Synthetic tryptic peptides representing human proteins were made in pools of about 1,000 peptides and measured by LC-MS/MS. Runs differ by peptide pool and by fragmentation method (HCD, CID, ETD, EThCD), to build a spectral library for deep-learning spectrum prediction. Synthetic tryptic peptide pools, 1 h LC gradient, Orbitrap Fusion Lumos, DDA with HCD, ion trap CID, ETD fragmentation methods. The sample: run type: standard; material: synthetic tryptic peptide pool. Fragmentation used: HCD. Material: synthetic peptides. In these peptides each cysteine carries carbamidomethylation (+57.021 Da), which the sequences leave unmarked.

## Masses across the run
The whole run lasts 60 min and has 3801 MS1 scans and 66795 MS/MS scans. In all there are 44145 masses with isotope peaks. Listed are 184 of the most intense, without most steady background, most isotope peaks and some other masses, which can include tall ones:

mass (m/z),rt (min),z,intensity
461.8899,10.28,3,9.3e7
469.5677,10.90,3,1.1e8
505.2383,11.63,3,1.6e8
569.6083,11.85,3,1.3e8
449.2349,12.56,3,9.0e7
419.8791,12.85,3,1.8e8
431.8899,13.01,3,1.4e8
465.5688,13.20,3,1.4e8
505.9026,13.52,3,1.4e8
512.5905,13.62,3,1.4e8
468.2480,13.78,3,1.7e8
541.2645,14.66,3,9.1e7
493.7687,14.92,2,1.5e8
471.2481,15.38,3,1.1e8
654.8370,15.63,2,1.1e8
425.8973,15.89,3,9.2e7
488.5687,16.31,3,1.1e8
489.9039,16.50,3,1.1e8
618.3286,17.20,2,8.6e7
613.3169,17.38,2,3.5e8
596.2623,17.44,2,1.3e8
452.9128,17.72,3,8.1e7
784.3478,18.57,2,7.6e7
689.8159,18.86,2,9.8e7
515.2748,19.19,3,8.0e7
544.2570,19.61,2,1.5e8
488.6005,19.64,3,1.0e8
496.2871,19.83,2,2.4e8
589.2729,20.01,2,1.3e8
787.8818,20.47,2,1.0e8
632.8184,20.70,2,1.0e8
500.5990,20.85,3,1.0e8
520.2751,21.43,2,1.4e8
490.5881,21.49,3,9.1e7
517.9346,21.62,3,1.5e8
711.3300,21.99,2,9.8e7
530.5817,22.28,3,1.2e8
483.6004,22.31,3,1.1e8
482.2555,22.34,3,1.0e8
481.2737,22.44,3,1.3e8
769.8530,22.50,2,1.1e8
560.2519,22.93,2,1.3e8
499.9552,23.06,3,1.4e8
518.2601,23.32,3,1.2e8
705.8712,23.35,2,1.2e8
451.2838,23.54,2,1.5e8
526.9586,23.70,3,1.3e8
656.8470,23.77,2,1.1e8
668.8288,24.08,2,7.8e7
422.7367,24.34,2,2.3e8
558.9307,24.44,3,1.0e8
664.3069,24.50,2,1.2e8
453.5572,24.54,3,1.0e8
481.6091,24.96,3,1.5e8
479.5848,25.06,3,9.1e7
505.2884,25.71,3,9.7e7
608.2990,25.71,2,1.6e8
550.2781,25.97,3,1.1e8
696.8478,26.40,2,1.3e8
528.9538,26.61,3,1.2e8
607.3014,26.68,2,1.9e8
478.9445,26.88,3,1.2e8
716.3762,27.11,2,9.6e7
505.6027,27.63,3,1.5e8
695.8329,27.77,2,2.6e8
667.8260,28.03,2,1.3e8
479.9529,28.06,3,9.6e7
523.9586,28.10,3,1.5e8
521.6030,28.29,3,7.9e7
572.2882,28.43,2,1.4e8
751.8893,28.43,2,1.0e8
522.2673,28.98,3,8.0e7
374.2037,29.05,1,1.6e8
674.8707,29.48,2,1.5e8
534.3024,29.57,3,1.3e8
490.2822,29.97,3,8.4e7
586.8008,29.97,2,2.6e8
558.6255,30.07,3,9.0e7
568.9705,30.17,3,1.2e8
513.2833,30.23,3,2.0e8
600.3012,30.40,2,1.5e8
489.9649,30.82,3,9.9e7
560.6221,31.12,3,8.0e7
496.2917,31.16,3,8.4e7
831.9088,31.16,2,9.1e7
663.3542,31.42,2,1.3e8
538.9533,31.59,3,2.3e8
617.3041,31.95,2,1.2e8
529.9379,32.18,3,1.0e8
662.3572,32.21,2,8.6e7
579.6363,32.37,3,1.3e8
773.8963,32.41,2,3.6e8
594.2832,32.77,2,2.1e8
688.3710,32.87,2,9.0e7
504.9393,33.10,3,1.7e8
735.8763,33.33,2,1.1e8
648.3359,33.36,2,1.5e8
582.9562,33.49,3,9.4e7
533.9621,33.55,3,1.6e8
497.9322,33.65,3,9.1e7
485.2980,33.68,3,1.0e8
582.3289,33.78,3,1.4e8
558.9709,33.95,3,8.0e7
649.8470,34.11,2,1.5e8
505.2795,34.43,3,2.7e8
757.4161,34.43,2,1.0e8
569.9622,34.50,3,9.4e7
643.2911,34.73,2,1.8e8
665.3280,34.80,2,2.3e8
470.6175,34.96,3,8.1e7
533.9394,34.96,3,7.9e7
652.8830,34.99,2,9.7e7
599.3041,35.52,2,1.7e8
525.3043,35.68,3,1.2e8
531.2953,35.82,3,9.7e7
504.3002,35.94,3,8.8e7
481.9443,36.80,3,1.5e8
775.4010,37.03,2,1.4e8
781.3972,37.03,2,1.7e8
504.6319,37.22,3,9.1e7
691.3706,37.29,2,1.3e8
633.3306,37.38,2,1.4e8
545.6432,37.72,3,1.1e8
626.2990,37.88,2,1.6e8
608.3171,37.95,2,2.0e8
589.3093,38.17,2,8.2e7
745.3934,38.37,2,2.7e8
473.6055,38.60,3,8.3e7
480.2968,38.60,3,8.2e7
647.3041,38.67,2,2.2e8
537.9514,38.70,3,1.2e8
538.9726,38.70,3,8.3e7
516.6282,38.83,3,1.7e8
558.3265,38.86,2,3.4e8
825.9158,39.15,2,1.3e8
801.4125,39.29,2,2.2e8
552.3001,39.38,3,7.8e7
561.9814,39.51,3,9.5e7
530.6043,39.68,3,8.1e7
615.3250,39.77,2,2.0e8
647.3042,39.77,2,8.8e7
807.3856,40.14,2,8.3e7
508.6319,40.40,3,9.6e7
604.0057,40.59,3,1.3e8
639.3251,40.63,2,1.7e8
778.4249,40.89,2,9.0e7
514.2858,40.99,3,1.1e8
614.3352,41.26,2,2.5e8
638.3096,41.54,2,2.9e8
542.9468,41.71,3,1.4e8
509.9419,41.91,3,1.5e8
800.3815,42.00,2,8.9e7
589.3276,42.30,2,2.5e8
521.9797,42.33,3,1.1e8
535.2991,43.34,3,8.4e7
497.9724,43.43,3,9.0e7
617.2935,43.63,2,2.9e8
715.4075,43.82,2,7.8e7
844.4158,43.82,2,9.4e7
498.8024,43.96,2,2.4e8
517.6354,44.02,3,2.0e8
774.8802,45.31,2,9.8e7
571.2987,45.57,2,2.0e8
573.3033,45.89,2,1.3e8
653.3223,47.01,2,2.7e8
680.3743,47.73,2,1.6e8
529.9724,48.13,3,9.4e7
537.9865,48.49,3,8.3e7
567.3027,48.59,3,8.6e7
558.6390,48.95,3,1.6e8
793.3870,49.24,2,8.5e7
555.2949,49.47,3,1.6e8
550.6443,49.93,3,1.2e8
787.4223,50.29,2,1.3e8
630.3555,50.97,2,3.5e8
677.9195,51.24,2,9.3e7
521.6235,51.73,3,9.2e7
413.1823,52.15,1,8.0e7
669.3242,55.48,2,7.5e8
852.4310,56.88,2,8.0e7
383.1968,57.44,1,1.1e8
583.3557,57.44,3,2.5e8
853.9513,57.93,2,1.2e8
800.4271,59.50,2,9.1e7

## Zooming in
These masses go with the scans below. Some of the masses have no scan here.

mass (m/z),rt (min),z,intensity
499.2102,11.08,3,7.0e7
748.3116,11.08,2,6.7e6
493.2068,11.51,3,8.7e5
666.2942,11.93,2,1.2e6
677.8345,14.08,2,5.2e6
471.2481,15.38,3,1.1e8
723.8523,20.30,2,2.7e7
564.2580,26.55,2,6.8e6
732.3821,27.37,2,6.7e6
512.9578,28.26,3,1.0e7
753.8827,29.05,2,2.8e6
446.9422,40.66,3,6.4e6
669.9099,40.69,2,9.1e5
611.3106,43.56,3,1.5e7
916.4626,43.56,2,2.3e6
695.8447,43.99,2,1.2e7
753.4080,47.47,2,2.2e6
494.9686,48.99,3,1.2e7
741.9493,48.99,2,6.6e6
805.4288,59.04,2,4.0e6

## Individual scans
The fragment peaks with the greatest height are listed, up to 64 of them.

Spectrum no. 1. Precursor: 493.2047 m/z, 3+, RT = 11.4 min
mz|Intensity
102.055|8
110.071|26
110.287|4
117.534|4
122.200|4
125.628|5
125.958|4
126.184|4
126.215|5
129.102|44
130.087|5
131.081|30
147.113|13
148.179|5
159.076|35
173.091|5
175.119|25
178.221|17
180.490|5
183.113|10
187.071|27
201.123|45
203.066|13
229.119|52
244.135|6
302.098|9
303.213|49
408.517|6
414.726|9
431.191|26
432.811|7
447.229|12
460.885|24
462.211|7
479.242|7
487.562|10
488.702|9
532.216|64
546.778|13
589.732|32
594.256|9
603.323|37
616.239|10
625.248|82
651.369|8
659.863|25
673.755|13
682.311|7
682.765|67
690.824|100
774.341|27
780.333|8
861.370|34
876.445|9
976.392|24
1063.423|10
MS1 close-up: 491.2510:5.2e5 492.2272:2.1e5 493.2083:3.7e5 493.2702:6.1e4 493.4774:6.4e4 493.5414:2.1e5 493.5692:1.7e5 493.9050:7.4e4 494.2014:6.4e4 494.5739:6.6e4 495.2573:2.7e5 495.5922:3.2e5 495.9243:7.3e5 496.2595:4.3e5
Putative peptide: LDADSDSGDDSD[Dehydrated]KR (tentative); or LDADSDSGDDS[Dehydrated]DKR (doubtful); or LDADSDSGDD[Dehydrated]SDKR (doubtful); or LDADSDSGD[Dehydrated]DSDKR (doubtful)
The peaks do not settle the modification site.
Peak identities for the leading candidate:
mz,ion
625.248,y12++
682.765,y13++
532.216,y10++
229.119,b2
303.213,y2
201.123,a2
159.076,internal-DA-CO
861.370,y8
589.732,y11++
774.341,y7
187.071,internal-DA
431.191,y8++
175.119,y1
976.392,y9
203.066,internal-DS
673.755,y13-H2O++
1063.423,y10
616.239,y12-H2O++
488.702,y9++
302.098,internal-DAD
244.135,y4++

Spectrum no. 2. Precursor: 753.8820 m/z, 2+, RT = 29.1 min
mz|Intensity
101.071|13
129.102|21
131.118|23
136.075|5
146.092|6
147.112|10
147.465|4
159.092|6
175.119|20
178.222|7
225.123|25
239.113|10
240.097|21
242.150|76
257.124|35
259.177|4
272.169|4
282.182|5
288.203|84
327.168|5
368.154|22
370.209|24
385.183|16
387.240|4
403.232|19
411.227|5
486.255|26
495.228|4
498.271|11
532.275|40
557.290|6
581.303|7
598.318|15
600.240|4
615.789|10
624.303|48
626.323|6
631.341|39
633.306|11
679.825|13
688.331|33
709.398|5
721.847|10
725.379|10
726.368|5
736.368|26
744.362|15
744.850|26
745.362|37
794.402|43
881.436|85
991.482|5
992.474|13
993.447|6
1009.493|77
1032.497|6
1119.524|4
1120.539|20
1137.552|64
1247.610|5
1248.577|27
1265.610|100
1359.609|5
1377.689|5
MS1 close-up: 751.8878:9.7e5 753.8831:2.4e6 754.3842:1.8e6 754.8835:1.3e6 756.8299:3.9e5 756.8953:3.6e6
Putative peptide: IQQQQSYVEDLR (confident)
Peak identities:
mz,ion
1265.610,y10
881.436,y7
288.203,y2
1009.493,y8
242.150,b2
1137.552,y9
624.303,y10-H2O++
794.402,y6
532.275,y4
631.341,y5
745.362,precursor-NH3++
257.124,internal-QQ
688.331,y11-H2O++
1248.577,y10-NH3
225.123,b2-NH3
370.209,b3
175.119,y1
403.232,y3
385.183,internal-QQQ
101.071,imm(Q)
992.474,y8-NH3
498.271,b4
633.306,y10++
626.323,b5
991.482,y8-H2O
136.075,imm(Y)
1247.610,y10-H2O

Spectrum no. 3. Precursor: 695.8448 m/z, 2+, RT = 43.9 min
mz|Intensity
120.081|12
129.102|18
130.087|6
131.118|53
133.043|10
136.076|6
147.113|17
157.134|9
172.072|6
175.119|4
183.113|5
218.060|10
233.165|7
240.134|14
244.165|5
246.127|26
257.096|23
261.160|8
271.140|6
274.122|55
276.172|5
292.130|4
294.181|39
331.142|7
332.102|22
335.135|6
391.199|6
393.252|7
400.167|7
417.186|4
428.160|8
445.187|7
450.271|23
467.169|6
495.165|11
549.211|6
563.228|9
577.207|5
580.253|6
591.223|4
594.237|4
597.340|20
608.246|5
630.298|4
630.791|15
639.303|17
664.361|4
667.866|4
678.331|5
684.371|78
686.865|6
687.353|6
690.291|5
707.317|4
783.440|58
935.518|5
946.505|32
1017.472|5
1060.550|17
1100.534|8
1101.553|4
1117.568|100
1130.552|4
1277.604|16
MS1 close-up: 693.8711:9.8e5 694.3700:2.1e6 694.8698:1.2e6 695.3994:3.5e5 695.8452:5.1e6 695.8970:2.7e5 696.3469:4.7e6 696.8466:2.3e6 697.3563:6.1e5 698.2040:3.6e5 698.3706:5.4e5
Putative peptide: LCGNYVSFGVFK (confident)
Peak identities:
mz,ion
1117.568,y10
684.371,y6
783.440,y7
274.122,b2
294.181,y2
946.505,y8
246.127,a2
450.271,y4
332.102,internal-CGN
597.340,y5
129.102,y1-H2O
639.303,y11++
1060.550,y9
147.113,y1
1277.604,y11
630.791,y11-NH3++
120.081,imm(F)
495.165,internal-CGNY
133.043,imm(C(cam))
218.060,internal-CG
428.160,b4-NH3
1100.534,y10-NH3
331.142,b3
445.187,b4
393.252,y3
391.199,internal-VSFG
335.135,internal-GNY
172.072,internal-GN
136.076,imm(Y)
580.253,a5
130.087,y1-NH3
276.172,y2-H2O
608.246,b5
690.291,b6-NH3
417.186,a4
591.223,b5-NH3
292.130,internal-SFG
630.298,y11-H2O++
1101.553,y10-NH3 M+1
707.317,b6

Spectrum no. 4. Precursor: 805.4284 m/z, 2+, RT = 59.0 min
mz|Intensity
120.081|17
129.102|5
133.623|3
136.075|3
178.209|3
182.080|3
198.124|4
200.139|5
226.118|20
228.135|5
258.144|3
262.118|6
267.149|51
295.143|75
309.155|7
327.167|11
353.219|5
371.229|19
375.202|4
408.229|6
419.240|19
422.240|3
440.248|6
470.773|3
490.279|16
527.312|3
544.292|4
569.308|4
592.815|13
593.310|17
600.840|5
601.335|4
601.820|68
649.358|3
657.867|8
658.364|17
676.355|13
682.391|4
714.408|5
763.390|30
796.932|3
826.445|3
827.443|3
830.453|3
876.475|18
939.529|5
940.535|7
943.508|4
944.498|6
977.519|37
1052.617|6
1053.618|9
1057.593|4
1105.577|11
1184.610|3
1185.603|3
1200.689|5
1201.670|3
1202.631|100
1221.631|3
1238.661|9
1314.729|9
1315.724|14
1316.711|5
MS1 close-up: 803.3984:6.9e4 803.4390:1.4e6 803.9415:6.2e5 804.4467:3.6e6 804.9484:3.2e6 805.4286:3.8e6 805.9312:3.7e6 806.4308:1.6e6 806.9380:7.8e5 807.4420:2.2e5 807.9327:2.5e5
Putative peptide: FFLPQTLSWAPRF (confident)
Peak identities:
mz,ion
1202.631,y10
295.143,b2
601.820,y10++
267.149,a2
977.519,y8
763.390,y6
226.118,internal-PQ
419.240,y3
876.475,y7
593.310,y10-NH3++
120.081,imm(F)
658.364,y11++
490.279,y4
1315.724,y11
676.355,y5
592.815,y10-H2O++
327.167,internal-PQT
1105.577,y9
309.155,internal-PQT-H2O
408.229,b3
440.248,internal-LPQT
1316.711,y11 M+1
198.124,internal-PQ-CO
544.292,y9-H2O++
649.358,y11-H2O++
830.453,b7-NH3
1185.603,y10-NH3
1184.610,y10-H2O

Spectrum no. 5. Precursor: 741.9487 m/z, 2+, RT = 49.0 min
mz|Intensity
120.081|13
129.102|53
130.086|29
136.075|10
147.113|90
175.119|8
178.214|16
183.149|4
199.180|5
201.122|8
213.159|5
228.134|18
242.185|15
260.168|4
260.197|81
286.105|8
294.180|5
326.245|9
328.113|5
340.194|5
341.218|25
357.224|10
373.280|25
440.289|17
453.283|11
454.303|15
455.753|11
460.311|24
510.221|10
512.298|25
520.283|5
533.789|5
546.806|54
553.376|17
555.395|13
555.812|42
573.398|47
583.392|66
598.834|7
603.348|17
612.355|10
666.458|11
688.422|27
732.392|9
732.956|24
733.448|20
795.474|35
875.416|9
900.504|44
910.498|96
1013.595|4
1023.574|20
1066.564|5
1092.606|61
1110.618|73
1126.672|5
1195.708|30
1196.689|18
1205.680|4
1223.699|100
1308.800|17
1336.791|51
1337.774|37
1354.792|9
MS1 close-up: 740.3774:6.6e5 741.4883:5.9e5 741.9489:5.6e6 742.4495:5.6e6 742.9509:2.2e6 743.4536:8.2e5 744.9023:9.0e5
Putative peptide: SLRLIPDDLSLLK (confident)
Peak identities:
mz,ion
1223.699,b11
910.498,b8
147.113,y1
260.197,y2
1110.618,b10
583.392,b5
1092.606,b10-H2O
546.806,b10-H2O++
129.102,y1-H2O
1336.791,b12
573.398,y5
900.504,y8
555.812,b10++
1337.774,b12 M+1
795.474,b7
1195.708,a11
130.086,y1-NH3
688.422,y6
512.298,b9++
373.280,y3
460.311,y4
1023.574,b9
1308.800,a12
603.348,b11-H2O++
242.185,y2-H2O
555.395,a5
453.283,b4-NH3
455.753,b8++
357.224,b3
612.355,b11++
201.122,b2
328.113,internal-PDD
340.194,b3-NH3
1126.672,y10
1205.680,b11-H2O
1013.595,y9

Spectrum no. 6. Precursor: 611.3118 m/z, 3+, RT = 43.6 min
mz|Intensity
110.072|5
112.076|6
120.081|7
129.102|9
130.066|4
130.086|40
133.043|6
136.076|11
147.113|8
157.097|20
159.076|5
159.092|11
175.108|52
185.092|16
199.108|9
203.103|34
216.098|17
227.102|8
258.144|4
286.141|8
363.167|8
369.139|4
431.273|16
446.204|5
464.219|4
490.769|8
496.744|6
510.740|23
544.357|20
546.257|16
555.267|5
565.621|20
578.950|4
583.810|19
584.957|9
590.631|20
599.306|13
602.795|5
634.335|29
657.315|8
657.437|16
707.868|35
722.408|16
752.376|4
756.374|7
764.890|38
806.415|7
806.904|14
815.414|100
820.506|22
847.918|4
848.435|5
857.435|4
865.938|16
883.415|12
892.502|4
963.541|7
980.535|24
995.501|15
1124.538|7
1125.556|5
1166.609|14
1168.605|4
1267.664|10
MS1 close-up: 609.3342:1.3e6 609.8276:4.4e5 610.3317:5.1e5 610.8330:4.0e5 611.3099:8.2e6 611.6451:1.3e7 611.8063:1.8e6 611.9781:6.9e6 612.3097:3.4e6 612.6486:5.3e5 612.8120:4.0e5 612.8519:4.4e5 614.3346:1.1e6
Putative peptide: TTTNFTWCYLLRQK (confident)
Peak identities:
mz,ion
815.414,y12++
175.108,a2
130.086,y1-NH3
764.890,y11++
707.868,y10++
203.103,b2
634.335,y9++
980.535,y7
820.506,y6
544.357,y4
583.810,y8++
216.098,internal-TN
865.938,y13++
431.273,y3
657.437,y5
185.092,b2-H2O
806.904,y12-NH3++
1166.609,y8
136.076,imm(Y)
159.092,imm(W)
1267.664,y9
129.102,y1-H2O
147.113,y1
286.141,b3-H2O
363.167,internal-TNF
490.769,y7++
806.415,y12-H2O++
120.081,imm(F)
756.374,y11-NH3++
133.043,imm(C(cam))
258.144,y2-NH3
464.219,internal-TTNF

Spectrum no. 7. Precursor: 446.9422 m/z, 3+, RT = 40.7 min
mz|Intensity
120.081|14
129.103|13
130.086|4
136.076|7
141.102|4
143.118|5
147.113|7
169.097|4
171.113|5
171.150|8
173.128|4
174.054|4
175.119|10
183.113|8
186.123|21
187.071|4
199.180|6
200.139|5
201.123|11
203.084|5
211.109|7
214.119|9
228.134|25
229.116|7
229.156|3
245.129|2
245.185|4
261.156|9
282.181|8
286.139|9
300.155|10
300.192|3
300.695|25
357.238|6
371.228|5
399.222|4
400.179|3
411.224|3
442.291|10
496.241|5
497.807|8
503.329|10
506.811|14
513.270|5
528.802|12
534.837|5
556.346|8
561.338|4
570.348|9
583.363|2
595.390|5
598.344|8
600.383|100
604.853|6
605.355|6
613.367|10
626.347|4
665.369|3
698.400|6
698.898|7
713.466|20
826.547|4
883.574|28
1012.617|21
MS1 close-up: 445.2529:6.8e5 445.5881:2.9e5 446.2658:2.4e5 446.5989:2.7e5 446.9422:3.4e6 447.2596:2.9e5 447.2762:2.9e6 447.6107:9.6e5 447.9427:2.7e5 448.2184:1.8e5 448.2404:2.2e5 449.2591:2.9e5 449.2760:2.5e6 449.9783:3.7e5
Putative peptide: INVEGLLPSKIR (confident)
Peak identities:
mz,ion
600.383,y5
883.574,y8
300.695,y5++
228.134,b2
1012.617,y9
186.123,internal-NV-CO
713.466,y6
506.811,y9++
201.123,internal-VE-CO
613.367,y11++
442.291,y8++
503.329,y4
300.155,internal-EGL
175.119,y1
214.119,internal-NV
286.139,internal-VEG
556.346,y10++
497.807,y9-H2O++
211.109,b2-NH3
229.116,internal-VE
357.238,y6++
605.355,y11-NH3++ M+1
604.853,y11-NH3++
143.118,internal-GL-CO
200.139,a2
171.113,internal-GL
371.228,y10+++
496.241,b5-NH3
513.270,b5
187.071,internal-EG
399.222,internal-VEGL
626.347,b6
826.547,y7
400.179,internal-NVEG

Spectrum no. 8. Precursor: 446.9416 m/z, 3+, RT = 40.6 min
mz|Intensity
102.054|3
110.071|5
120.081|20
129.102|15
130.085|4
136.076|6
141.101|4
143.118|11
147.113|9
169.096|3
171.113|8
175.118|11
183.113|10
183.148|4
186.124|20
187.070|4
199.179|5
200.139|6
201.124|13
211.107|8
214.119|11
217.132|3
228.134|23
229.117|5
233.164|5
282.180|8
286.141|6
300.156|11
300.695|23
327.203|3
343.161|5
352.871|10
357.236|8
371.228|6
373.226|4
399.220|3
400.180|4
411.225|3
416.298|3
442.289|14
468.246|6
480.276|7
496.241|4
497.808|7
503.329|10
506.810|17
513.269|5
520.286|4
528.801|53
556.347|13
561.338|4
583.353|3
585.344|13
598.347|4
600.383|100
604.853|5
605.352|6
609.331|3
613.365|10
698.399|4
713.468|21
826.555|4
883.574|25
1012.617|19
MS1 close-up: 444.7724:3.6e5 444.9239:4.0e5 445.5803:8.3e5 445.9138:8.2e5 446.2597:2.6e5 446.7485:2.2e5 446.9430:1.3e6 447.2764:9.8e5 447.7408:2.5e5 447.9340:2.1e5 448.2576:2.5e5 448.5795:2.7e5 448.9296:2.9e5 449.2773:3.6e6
Same precursor as scan 7 and at about the same time. Recurring here: scan 7's y7, y8, y8++, y9, y9++, y10++, y10+++ and y11++.
Putative peptide: INVEGLLPSKIR (confident)
Peak identities:
mz,ion
600.383,y5
883.574,y8
228.134,b2
300.695,y5++
713.468,y6
186.124,internal-NV-CO
1012.617,y9
506.810,y9++
442.289,y8++
201.124,internal-VE-CO
556.347,y10++
175.118,y1
300.156,internal-EGL
143.118,internal-GL-CO
214.119,internal-NV
503.329,y4
613.365,y11++
171.113,internal-GL
357.236,y6++
211.107,b2-NH3
497.808,y9-H2O++
286.141,internal-VEG
200.139,a2
371.228,y10+++
605.352,y11-NH3++ M+1
604.853,y11-NH3++
229.117,internal-VE
513.269,b5
343.161,internal-NVE
187.070,internal-EG
400.180,internal-NVEG
496.241,b5-NH3
826.555,y7
583.353,y5-NH3
102.054,imm(E)
416.298,y3
399.220,internal-VEGL
609.331,b6-NH3
327.203,b3

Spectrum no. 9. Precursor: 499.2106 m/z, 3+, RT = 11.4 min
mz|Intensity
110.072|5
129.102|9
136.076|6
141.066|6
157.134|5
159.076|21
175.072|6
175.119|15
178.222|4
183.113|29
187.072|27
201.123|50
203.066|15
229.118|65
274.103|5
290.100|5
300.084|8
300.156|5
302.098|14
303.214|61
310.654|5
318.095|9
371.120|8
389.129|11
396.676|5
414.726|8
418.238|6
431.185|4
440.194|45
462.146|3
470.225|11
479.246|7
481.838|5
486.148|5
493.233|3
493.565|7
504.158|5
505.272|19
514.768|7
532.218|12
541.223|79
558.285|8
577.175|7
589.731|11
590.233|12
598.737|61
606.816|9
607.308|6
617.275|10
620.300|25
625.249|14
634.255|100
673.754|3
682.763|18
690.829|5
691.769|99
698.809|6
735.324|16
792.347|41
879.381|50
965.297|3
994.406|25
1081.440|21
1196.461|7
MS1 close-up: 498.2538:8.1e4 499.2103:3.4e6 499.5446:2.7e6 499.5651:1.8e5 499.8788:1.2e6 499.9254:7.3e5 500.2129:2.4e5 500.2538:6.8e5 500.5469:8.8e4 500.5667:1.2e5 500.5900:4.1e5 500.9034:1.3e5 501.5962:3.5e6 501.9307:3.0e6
Putative peptide: LDADSDSGDDSDKR (confident)
Peak identities:
mz,ion
634.255,y12++
691.769,y13++
541.223,y10++
229.118,b2
303.214,y2
598.737,y11++
201.123,a2
879.381,y8
440.194,y8++
792.347,y7
187.072,internal-DA
994.406,y9
620.300,y5
1081.440,y10
159.076,internal-DA-CO
505.272,y4
682.763,y13-H2O++
735.324,y6
175.119,y1
203.066,internal-DS
625.249,y12-H2O++
302.098,internal-DAD
532.218,y10-H2O++
590.233,y11-H2O++ M+1
389.129,internal-DADS
589.731,y11-H2O++
318.095,internal-DSD
300.084,internal-DSD-H2O
1196.461,y11
175.072,internal-DS-CO
418.238,y3
300.156,b3
396.676,y7++
310.654,y5++
274.103,internal-ADS
290.100,internal-SDS
431.185,y8-H2O++

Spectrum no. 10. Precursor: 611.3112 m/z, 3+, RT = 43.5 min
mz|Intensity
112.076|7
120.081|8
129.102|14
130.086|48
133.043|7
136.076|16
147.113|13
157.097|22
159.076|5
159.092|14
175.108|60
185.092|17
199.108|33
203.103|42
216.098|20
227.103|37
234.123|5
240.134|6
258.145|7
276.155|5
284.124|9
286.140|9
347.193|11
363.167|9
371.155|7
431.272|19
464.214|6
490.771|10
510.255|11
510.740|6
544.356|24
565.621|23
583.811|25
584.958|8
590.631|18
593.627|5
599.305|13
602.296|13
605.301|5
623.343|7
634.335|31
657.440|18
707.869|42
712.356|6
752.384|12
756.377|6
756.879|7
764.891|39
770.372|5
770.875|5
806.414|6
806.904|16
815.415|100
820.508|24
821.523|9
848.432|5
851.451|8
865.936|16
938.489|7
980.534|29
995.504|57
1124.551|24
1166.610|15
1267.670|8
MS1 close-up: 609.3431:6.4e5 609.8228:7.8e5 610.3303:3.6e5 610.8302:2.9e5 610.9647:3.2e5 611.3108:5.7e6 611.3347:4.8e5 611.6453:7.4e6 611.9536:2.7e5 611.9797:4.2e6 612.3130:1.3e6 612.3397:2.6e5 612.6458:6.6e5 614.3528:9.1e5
The same precursor as scan 6 and at about the same time. Recurring here: scan 6's y8, y8++, y9, y9++, y10++, y11++, y12++ and y13++.
Putative peptide: TTTNFTWCYLLRQK (confident)
Peak identities:
mz,ion
815.415,y12++
175.108,a2
130.086,y1-NH3
707.869,y10++
203.103,b2
764.891,y11++
634.335,y9++
980.534,y7
583.811,y8++
820.508,y6
544.356,y4
216.098,internal-TN
431.272,y3
657.440,y5
185.092,b2-H2O
865.936,y13++
806.904,y12-NH3++
136.076,imm(Y)
1166.610,y8
159.092,imm(W)
129.102,y1-H2O
147.113,y1
510.255,y11+++
490.771,y7++
286.140,b3-H2O
363.167,internal-TNF
821.523,y6 M+1
1267.670,y9
120.081,imm(F)
258.145,y2-NH3
133.043,imm(C(cam))
756.879,y11-NH3++ M+1
756.377,y11-NH3++
806.414,y12-H2O++
464.214,internal-TTNF
276.155,a3
770.875,b12-H2O++ M+1
605.301,precursor-H2O+++
770.372,b12-H2O++

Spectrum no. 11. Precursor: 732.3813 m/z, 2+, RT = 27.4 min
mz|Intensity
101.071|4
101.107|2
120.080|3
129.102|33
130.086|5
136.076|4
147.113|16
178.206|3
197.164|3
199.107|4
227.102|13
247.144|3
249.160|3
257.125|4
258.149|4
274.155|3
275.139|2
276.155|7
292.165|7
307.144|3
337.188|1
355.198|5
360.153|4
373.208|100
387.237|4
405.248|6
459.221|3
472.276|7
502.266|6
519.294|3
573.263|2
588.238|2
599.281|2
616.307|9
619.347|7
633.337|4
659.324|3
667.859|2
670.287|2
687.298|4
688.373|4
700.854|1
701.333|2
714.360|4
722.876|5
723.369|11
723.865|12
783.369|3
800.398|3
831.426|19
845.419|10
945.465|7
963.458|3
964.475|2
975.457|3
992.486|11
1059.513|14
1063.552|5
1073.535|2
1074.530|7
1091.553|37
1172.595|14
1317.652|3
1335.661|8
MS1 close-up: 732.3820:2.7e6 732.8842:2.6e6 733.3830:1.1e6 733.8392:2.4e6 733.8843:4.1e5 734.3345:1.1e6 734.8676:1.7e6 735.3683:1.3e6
Putative peptide: KYINNPDFVPEK (confident)
Peak identities:
mz,ion
373.208,y3
1091.553,b9
129.102,y1-H2O
831.426,y7
147.113,y1
1059.513,y9
1172.595,y10
227.102,internal-PE
723.865,precursor-NH3++
992.486,b8
723.369,precursor-H2O++
845.419,b7
616.307,b5-NH3
1335.661,y11
472.276,y4
1074.530,b9-NH3
292.165,b2
276.155,y2
945.465,y8
619.347,y5
405.248,b3
502.266,b4-NH3
130.086,y1-NH3
355.198,y3-H2O
1063.552,a9
199.107,internal-PE-CO
633.337,b5
387.237,b3-H2O
136.076,imm(Y)
360.153,internal-PDF
258.149,y2-H2O
1317.652,b11
120.080,imm(F)
459.221,internal-PDFV
247.144,internal-FV
519.294,b4
975.457,b8-NH3
274.155,b2-H2O
659.324,b11++
101.107,a1
275.139,b2-NH3
1073.535,b9-H2O

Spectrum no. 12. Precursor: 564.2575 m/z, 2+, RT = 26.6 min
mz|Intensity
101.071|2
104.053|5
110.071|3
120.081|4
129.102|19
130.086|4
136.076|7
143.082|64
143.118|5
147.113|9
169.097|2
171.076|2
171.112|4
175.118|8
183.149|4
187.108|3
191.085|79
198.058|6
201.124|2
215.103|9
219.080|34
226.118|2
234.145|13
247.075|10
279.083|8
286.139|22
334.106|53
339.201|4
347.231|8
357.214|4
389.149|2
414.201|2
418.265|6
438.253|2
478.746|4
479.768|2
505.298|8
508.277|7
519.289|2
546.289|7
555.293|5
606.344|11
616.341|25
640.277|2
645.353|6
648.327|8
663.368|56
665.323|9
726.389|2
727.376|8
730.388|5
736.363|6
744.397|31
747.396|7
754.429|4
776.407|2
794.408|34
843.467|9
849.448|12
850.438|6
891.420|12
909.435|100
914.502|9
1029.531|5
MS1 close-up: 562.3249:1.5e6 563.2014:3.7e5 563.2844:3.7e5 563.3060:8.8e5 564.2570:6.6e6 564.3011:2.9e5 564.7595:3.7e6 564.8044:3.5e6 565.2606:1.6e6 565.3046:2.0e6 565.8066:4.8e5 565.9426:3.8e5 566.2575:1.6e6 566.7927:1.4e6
Putative peptide: SMDMGTSALSK (confident)
Peak identities:
mz,ion
909.435,y9
191.085,a2
663.368,y7
334.106,b3
794.408,y8
219.080,b2
129.102,y1-H2O
234.145,y2
891.420,y9-H2O
606.344,y6
247.075,internal-MD
147.113,y1
505.298,y5
347.231,y3
418.265,y4
645.353,y7-H2O
104.053,imm(M)
130.086,y1-NH3
201.124,internal-LS

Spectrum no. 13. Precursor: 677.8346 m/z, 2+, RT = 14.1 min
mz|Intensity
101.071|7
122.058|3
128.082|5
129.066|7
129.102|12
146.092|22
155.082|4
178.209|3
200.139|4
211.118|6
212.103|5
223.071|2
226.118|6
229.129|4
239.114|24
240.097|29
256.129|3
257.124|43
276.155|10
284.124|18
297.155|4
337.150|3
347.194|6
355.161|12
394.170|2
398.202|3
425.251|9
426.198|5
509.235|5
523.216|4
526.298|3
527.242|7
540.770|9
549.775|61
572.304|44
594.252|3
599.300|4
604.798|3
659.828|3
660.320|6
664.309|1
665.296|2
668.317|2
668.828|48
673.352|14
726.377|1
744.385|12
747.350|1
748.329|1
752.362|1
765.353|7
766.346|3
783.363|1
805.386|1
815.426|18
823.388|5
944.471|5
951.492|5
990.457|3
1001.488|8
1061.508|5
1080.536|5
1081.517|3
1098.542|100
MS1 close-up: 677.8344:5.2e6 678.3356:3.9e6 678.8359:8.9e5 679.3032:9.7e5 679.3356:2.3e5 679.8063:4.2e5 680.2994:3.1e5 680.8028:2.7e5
Putative peptide: QQPGEAATPQAKE (confident)
Peak identities:
mz,ion
1098.542,y11
549.775,y11++
668.828,precursor-H2O++
572.304,y5
257.124,b2
240.097,b2-NH3
239.114,b2-H2O
815.426,y8
284.124,internal-PGE
673.352,y6
744.385,y7
355.161,internal-PGEA
276.155,y2
540.770,y11-H2O++
425.251,internal-PQAK
1001.488,y10
101.071,a1
527.242,internal-PGEAAT
765.353,b8-H2O
347.194,y3
226.118,internal-QP
426.198,internal-PGEAA
1061.508,b11-H2O
944.471,y9
1080.536,y11-H2O
297.155,internal-PQA
229.129,a2
200.139,internal-AK
155.082,internal-PG
523.216,b5-NH3
766.346,b8-H2O M+1
594.252,b6-NH3
990.457,b10-H2O
604.798,y12-H2O++
1081.517,y11-NH3
337.150,b3-NH3
398.202,internal-ATPQ
394.170,b4-NH3
664.309,b7-H2O
783.363,b8
726.377,y7-H2O

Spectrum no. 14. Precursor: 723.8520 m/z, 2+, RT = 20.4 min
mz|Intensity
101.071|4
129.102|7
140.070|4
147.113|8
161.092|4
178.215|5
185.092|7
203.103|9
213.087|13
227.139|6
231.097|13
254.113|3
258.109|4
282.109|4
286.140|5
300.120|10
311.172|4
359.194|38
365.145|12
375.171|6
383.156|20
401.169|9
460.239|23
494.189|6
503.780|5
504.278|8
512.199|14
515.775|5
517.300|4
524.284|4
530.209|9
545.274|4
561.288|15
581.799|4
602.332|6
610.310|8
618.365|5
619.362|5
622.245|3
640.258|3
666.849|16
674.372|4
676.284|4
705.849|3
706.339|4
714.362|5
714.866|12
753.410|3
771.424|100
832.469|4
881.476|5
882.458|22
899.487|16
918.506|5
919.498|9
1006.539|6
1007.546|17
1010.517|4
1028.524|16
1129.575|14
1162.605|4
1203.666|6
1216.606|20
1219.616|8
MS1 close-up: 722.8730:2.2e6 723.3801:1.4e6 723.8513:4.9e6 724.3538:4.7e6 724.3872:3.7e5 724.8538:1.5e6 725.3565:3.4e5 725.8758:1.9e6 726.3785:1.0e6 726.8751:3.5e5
Putative peptide: ETSTEQPLTTPDK (confident)
Peak identities:
mz,ion
771.424,y7
359.194,y3
460.239,y4
882.458,y8-NH3
1216.606,y11
1028.524,y9
899.487,y8
561.288,y5
1129.575,y10
231.097,b2
213.087,b2-H2O
300.120,b3-H2O
203.103,a2
401.169,b4-H2O
530.209,b5-H2O
147.113,y1
129.102,y1-H2O
881.476,y8-H2O
258.109,internal-EQ
674.372,y6
101.071,imm(Q)
676.284,b6
1010.517,y9-H2O
753.410,y7-H2O

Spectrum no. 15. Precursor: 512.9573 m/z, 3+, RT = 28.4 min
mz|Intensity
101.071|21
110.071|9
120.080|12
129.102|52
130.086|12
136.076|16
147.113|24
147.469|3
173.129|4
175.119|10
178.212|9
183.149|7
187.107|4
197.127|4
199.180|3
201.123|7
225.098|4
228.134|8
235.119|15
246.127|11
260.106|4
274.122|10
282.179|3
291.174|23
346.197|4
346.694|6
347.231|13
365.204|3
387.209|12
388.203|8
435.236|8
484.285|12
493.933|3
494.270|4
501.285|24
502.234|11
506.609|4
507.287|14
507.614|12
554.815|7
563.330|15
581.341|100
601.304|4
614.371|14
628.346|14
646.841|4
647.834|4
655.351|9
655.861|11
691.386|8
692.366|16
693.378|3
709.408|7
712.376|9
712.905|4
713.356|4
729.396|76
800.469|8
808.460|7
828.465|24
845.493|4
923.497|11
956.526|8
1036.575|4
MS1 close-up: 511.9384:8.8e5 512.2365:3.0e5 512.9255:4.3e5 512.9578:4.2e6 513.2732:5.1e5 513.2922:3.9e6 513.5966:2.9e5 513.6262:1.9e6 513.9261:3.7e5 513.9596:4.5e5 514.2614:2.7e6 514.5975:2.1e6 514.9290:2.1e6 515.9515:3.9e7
Putative peptide: KVCLLDVQPHTVK (confident)
Peak identities:
mz,ion
581.341,y5
729.396,b6
129.102,y1-H2O
828.465,b7
147.113,y1
501.285,b4
291.174,y5++
101.071,imm(Q)
692.366,y6-NH3
235.119,internal-PH
563.330,y5-H2O
507.287,precursor-NH3+++
614.371,b5
347.231,y3
484.285,y4
387.209,internal-CLL
130.086,y1-NH3
507.614,precursor-NH3+++ M+1
655.861,y11++ M+1
246.127,internal-CL-CO
923.497,y8
502.234,internal-CLLD
274.122,internal-CL
655.351,y11++
712.376,b6-NH3
110.071,imm(H)
435.236,internal-PHTV
956.526,b8
691.386,y6-H2O
228.134,internal-VQ
800.469,a7
388.203,b3
201.123,internal-TV
808.460,y7
709.408,y6
346.694,y6-NH3++
646.841,y11-NH3++
173.129,internal-TV-CO
260.106,internal-VC
1036.575,y9
346.197,y6-H2O++
365.204,b6++
693.378,y6-NH3 M+1

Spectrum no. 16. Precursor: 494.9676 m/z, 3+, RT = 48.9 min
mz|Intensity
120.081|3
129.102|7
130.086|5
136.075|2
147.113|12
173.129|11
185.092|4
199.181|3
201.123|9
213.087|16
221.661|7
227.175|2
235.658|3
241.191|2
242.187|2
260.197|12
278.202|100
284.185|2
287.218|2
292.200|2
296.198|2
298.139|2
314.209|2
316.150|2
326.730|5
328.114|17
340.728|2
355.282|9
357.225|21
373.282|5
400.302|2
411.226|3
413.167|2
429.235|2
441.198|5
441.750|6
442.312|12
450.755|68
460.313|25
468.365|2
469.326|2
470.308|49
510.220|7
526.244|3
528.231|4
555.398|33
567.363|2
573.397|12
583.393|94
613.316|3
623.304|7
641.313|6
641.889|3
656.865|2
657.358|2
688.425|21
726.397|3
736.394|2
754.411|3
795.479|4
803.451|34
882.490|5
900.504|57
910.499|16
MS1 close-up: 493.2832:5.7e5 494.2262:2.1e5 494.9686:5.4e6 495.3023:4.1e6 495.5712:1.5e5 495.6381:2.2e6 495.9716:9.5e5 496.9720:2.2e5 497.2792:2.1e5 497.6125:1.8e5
Same neutral mass as scan 5, at another charge and at about the same time. The peaks in common include that scan's b8, y1, y2, y3, y4, y5, y6 and y8.
Putative peptide: SLRLIPDDLSLLK (confident)
Peak identities:
mz,ion
583.393,b5
450.755,y8++
900.504,y8
470.308,b4
803.451,y7
555.398,a5
460.313,y4
688.425,y6
357.225,b3
328.114,internal-PDD
213.087,internal-PD
910.499,b8
573.397,y5
147.113,y1
442.312,a4
260.197,y2
173.129,a2
201.123,b2
129.102,y1-H2O
641.313,internal-PDDLSL
441.750,y8-H2O++
130.086,y1-NH3
373.282,y3
882.490,y8-H2O
441.198,internal-IPDD
528.231,internal-PDDLS
185.092,internal-PD-CO
795.479,b7
235.658,b4++
641.889,y11++
199.181,internal-LI-CO
340.728,b6++
292.200,b5++
314.209,internal-LSL
296.198,internal-LSL-H2O
298.139,internal-DLS-H2O
429.235,internal-DLSL
227.175,internal-LI
242.187,y2-H2O
316.150,internal-DLS

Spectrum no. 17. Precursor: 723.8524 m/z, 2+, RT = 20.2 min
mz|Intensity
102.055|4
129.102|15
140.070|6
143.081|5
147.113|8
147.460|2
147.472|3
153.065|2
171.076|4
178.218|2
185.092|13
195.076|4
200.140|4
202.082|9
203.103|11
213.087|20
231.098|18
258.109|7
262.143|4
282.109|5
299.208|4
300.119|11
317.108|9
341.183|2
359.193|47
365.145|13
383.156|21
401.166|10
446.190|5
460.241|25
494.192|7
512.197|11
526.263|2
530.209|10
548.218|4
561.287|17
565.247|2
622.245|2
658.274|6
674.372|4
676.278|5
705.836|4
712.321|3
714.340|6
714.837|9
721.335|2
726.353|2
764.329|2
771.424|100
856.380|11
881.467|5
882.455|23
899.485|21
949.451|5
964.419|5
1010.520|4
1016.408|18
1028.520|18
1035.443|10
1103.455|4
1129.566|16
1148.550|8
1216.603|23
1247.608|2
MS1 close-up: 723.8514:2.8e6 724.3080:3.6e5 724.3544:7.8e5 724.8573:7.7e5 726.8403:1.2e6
The same precursor as scan 14 and at about the same time. The peaks in common include scan 14's y4, y5, y6, y7, y8, y9, y10 and y11.
Putative peptide: ETSTEQPLTTPDK (confident)
Peak identities:
mz,ion
771.424,y7
359.193,y3
460.241,y4
1216.603,y11
882.455,y8-NH3
899.485,y8
213.087,b2-H2O
1028.520,y9
231.098,b2
561.287,y5
1129.566,y10
129.102,y1-H2O
203.103,a2
300.119,b3-H2O
401.166,b4-H2O
530.209,b5-H2O
714.837,precursor-H2O++
147.113,y1
258.109,internal-EQ
658.274,b6-H2O
881.467,y8-H2O
446.190,internal-STEQ
676.278,b6
548.218,b5
262.143,y2
1010.520,y9-H2O
674.372,y6
102.055,a1
341.183,y3-H2O

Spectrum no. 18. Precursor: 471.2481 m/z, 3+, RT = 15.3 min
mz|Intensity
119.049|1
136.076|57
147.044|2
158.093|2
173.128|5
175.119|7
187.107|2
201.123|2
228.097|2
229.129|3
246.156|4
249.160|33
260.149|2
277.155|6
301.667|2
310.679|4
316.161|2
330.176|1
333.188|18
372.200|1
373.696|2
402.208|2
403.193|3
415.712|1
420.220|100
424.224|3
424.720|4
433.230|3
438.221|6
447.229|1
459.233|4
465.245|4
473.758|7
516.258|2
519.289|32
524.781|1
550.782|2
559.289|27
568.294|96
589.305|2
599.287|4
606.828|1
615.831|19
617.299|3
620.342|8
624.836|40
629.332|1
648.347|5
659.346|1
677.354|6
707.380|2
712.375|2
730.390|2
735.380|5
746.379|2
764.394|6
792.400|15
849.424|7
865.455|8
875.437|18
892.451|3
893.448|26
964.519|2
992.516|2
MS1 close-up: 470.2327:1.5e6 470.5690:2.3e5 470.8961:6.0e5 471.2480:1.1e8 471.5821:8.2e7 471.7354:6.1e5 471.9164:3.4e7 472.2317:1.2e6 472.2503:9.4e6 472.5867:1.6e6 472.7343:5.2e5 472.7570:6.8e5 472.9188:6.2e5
Putative peptide: YLSRGASGTVSSAR (confident)
Peak identities:
mz,ion
420.220,y4
568.294,y12++
136.076,imm(Y)
624.836,y13++
249.160,a2
519.289,y5
893.448,b9
615.831,y13-H2O++
333.188,y3
875.437,b9-H2O
792.400,b8
620.342,y6
865.455,a9
175.119,y1
764.394,y8
438.221,b9-H2O++
277.155,b2
677.354,y7
735.380,b7
648.347,b6
173.128,internal-LS-CO
246.156,y2
465.245,precursor-H2O+++
403.193,y4-NH3
229.129,y2-NH3
892.451,y10
402.208,y4-H2O
158.093,y1-NH3
707.380,a7
316.161,y3-NH3
201.123,internal-LS
373.696,y8-H2O++
260.149,y5++
187.107,internal-VS
301.667,y6-H2O++
964.519,a10
992.516,b10
746.379,y8-H2O
372.200,internal-SRGA
659.346,y7-H2O
330.176,y7-H2O++
447.229,b9++
524.781,y11++

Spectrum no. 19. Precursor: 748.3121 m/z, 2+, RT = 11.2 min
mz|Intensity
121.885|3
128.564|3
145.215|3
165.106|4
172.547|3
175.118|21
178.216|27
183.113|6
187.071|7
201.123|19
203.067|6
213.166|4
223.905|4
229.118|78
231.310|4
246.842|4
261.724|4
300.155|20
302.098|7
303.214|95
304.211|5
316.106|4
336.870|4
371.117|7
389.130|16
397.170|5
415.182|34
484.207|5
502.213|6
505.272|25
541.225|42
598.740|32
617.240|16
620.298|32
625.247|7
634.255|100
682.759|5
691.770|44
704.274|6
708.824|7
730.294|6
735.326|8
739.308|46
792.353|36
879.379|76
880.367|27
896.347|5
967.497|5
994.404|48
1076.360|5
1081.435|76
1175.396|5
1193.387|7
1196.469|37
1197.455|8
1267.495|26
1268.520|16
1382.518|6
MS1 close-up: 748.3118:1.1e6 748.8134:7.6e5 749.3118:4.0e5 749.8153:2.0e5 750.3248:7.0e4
Same neutral mass as scan 9, in a different charge state and at about the same time. Shared peaks include that scan's y8, y9, y10, y10++, y11, y11++, y12++ and y13++.
Putative peptide: LDADSDSGDDSDKR (confident)
Peak identities:
mz,ion
634.255,y12++
303.214,y2
229.118,b2
1081.435,y10
879.379,y8
994.404,y9
739.308,precursor-H2O++
691.770,y13++
541.225,y10++
1196.469,y11
792.353,y7
415.182,b4
620.298,y5
598.740,y11++
1267.495,y12
505.272,y4
175.118,y1
300.155,b3
201.123,a2
389.130,internal-DADS
617.240,b6
735.326,y6
1197.455,y11 M+1
625.247,y12-H2O++
187.071,internal-DA
302.098,internal-DAD
704.274,b7
1382.518,y13
203.067,internal-DS
502.213,b5
682.759,y13-H2O++
397.170,b4-H2O
1175.396,b12-H2O
484.207,b5-H2O
304.211,y2 M+1

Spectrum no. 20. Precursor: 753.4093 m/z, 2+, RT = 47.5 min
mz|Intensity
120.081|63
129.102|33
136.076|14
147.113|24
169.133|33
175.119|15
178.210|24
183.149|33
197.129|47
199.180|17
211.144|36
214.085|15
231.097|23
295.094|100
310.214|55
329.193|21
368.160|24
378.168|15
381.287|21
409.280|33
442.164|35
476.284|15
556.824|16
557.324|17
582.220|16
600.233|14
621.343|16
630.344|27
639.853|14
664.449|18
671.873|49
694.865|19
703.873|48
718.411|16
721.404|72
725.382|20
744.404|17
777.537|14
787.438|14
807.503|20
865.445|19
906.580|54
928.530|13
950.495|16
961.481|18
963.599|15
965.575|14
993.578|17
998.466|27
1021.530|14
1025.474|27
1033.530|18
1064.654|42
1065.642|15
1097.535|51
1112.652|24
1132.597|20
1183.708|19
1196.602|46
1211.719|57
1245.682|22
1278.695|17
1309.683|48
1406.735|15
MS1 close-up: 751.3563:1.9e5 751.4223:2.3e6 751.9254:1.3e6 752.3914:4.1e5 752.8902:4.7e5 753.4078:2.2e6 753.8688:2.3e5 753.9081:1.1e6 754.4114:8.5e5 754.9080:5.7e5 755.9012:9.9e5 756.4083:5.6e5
Putative peptide: VPLVVRLEGTFM[Oxidation]E (confident)
Peak identities:
mz,ion
295.094,y2
721.404,precursor-CH4SO++
120.081,imm(F)
1211.719,b11
310.214,b3
906.580,b8
1097.535,y9
671.873,y12-CH4SO++
1309.683,y11
703.873,y12++
197.129,b2
1196.602,y10
1064.654,b10
211.144,internal-PL
442.164,y3
183.149,internal-PL-CO
409.280,b4
169.133,a2
998.466,y8
231.097,y2-CH4SO
1245.682,y11-CH4SO
381.287,a4
1132.597,y10-CH4SO
1183.708,a11
694.865,y12-H2O++
1033.530,y9-CH4SO
664.449,b6
744.404,precursor-H2O++
582.220,y5-H2O
378.168,y3-CH4SO
1065.642,b10 M+1
963.599,b9
1406.735,y12
777.537,b7
600.233,y5

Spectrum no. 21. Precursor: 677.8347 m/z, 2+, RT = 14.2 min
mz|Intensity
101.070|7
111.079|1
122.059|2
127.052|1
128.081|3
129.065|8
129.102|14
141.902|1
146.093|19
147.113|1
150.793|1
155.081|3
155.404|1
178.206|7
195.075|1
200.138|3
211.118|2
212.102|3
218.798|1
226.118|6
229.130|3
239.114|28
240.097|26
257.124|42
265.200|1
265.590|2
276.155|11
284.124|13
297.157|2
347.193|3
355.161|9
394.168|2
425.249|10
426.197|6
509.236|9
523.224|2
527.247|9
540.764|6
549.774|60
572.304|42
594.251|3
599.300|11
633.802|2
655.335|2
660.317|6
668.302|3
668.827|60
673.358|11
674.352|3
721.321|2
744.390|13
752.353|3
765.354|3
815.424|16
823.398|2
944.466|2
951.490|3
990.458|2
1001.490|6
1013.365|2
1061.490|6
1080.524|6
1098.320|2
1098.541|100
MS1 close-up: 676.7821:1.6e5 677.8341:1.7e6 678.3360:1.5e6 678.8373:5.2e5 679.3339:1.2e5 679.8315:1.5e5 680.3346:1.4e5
Same precursor as scan 13 and at about the same time. The peaks in common include that scan's y3, y5, y7, y8, y9, y10, y11 and y11++.
Putative peptide: QQPGEAATPQAKE (confident)
Peak identities:
mz,ion
1098.541,y11
549.774,y11++
668.827,precursor-H2O++
572.304,y5
257.124,b2
239.114,b2-H2O
240.097,b2-NH3
815.424,y8
284.124,internal-PGE
744.390,y7
276.155,y2
425.249,internal-PQAK
355.161,internal-PGEA
527.247,internal-PGEAAT
101.070,a1
226.118,internal-QP
540.764,y11-H2O++
1080.524,y11-H2O
1001.490,y10
426.197,internal-PGEAA
347.193,y3
229.130,a2
200.138,internal-AK
765.354,b8-H2O
155.081,internal-PG
594.251,b6-NH3
297.157,internal-PQA
944.466,y9
990.458,b10-H2O
655.335,y6-H2O
394.168,b4-NH3

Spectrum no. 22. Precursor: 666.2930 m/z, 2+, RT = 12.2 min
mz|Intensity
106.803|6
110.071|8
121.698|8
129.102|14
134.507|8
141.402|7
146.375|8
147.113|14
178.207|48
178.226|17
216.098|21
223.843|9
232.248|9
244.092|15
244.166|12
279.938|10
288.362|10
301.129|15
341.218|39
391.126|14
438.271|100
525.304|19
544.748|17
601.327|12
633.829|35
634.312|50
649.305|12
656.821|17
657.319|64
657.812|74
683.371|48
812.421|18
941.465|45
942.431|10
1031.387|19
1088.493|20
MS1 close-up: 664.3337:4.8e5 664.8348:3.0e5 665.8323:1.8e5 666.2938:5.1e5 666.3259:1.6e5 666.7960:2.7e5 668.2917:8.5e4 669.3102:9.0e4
Putative peptide: NEM[Oxidation]EESASPPPK (confident)
Peak identities:
mz,ion
438.271,y4
683.371,y7
941.465,y9
341.218,y3
216.098,a2
1088.493,y10
525.304,y5
812.421,y8
544.748,y10++
244.092,b2
129.102,y1-H2O
391.126,b3
147.113,y1
244.166,y2

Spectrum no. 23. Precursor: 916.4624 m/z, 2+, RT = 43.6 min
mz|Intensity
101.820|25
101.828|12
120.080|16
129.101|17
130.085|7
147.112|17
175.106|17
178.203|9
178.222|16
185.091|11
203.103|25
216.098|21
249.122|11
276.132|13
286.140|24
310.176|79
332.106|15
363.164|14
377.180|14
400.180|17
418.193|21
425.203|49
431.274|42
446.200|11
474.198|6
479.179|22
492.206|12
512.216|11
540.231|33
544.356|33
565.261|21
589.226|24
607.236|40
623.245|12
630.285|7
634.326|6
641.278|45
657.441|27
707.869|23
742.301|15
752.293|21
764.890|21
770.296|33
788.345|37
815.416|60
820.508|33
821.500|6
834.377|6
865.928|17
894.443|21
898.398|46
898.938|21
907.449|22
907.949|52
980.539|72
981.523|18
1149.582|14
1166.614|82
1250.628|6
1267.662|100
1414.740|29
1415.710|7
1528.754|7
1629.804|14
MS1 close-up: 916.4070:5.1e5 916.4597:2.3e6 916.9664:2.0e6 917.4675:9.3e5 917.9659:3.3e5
The same neutral mass as scan 10, at another charge and at about the same time. Recurring here: that scan's y6, y7, y8, y9, y10++, y11++, y12++ and y13++.
Putative peptide: TTTNFTWCYLLRQK (confident)
Peak identities:
mz,ion
1267.662,y9
1166.614,y8
980.539,y7
815.416,y12++
907.949,precursor-NH3++
431.274,y3
544.356,y4
820.508,y6
1414.740,y10
657.441,y5
203.103,b2
286.140,b3-H2O
707.869,y10++
907.449,precursor-H2O++
565.261,b5
764.890,y11++
418.193,b4
216.098,internal-TN
865.928,y13++
175.106,a2
400.180,b4-H2O
147.112,y1
129.101,y1-H2O
120.080,imm(F)
1629.804,y12
1149.582,y8-NH3
363.164,internal-TNF
249.122,internal-FT
185.091,b2-H2O
130.085,y1-NH3
821.500,y6 M+1
834.377,b7-H2O
1250.628,y9-NH3

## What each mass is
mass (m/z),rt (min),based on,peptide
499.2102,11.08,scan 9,LDADSDSGDDSDKR
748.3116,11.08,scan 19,LDADSDSGDDSDKR
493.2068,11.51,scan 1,LDADSDSGDDSD[Dehydrated]KR (site uncertain)
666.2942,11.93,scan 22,NEM[Oxidation]EESASPPPK
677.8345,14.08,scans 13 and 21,QQPGEAATPQAKE
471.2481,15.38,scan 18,YLSRGASGTVSSAR
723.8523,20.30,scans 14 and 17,ETSTEQPLTTPDK
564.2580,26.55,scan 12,SMDMGTSALSK
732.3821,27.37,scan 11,KYINNPDFVPEK
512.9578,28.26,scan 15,KVCLLDVQPHTVK
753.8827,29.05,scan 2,IQQQQSYVEDLR
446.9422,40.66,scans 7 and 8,INVEGLLPSKIR
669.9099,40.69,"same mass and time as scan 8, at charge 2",INVEGLLPSKIR
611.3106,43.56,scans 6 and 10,TTTNFTWCYLLRQK
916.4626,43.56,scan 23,TTTNFTWCYLLRQK
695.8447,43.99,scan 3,LCGNYVSFGVFK
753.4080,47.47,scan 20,VPLVVRLEGTFM[Oxidation]E
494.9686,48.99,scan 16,SLRLIPDDLSLLK
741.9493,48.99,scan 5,SLRLIPDDLSLLK
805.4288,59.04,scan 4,FFLPQTLSWAPRF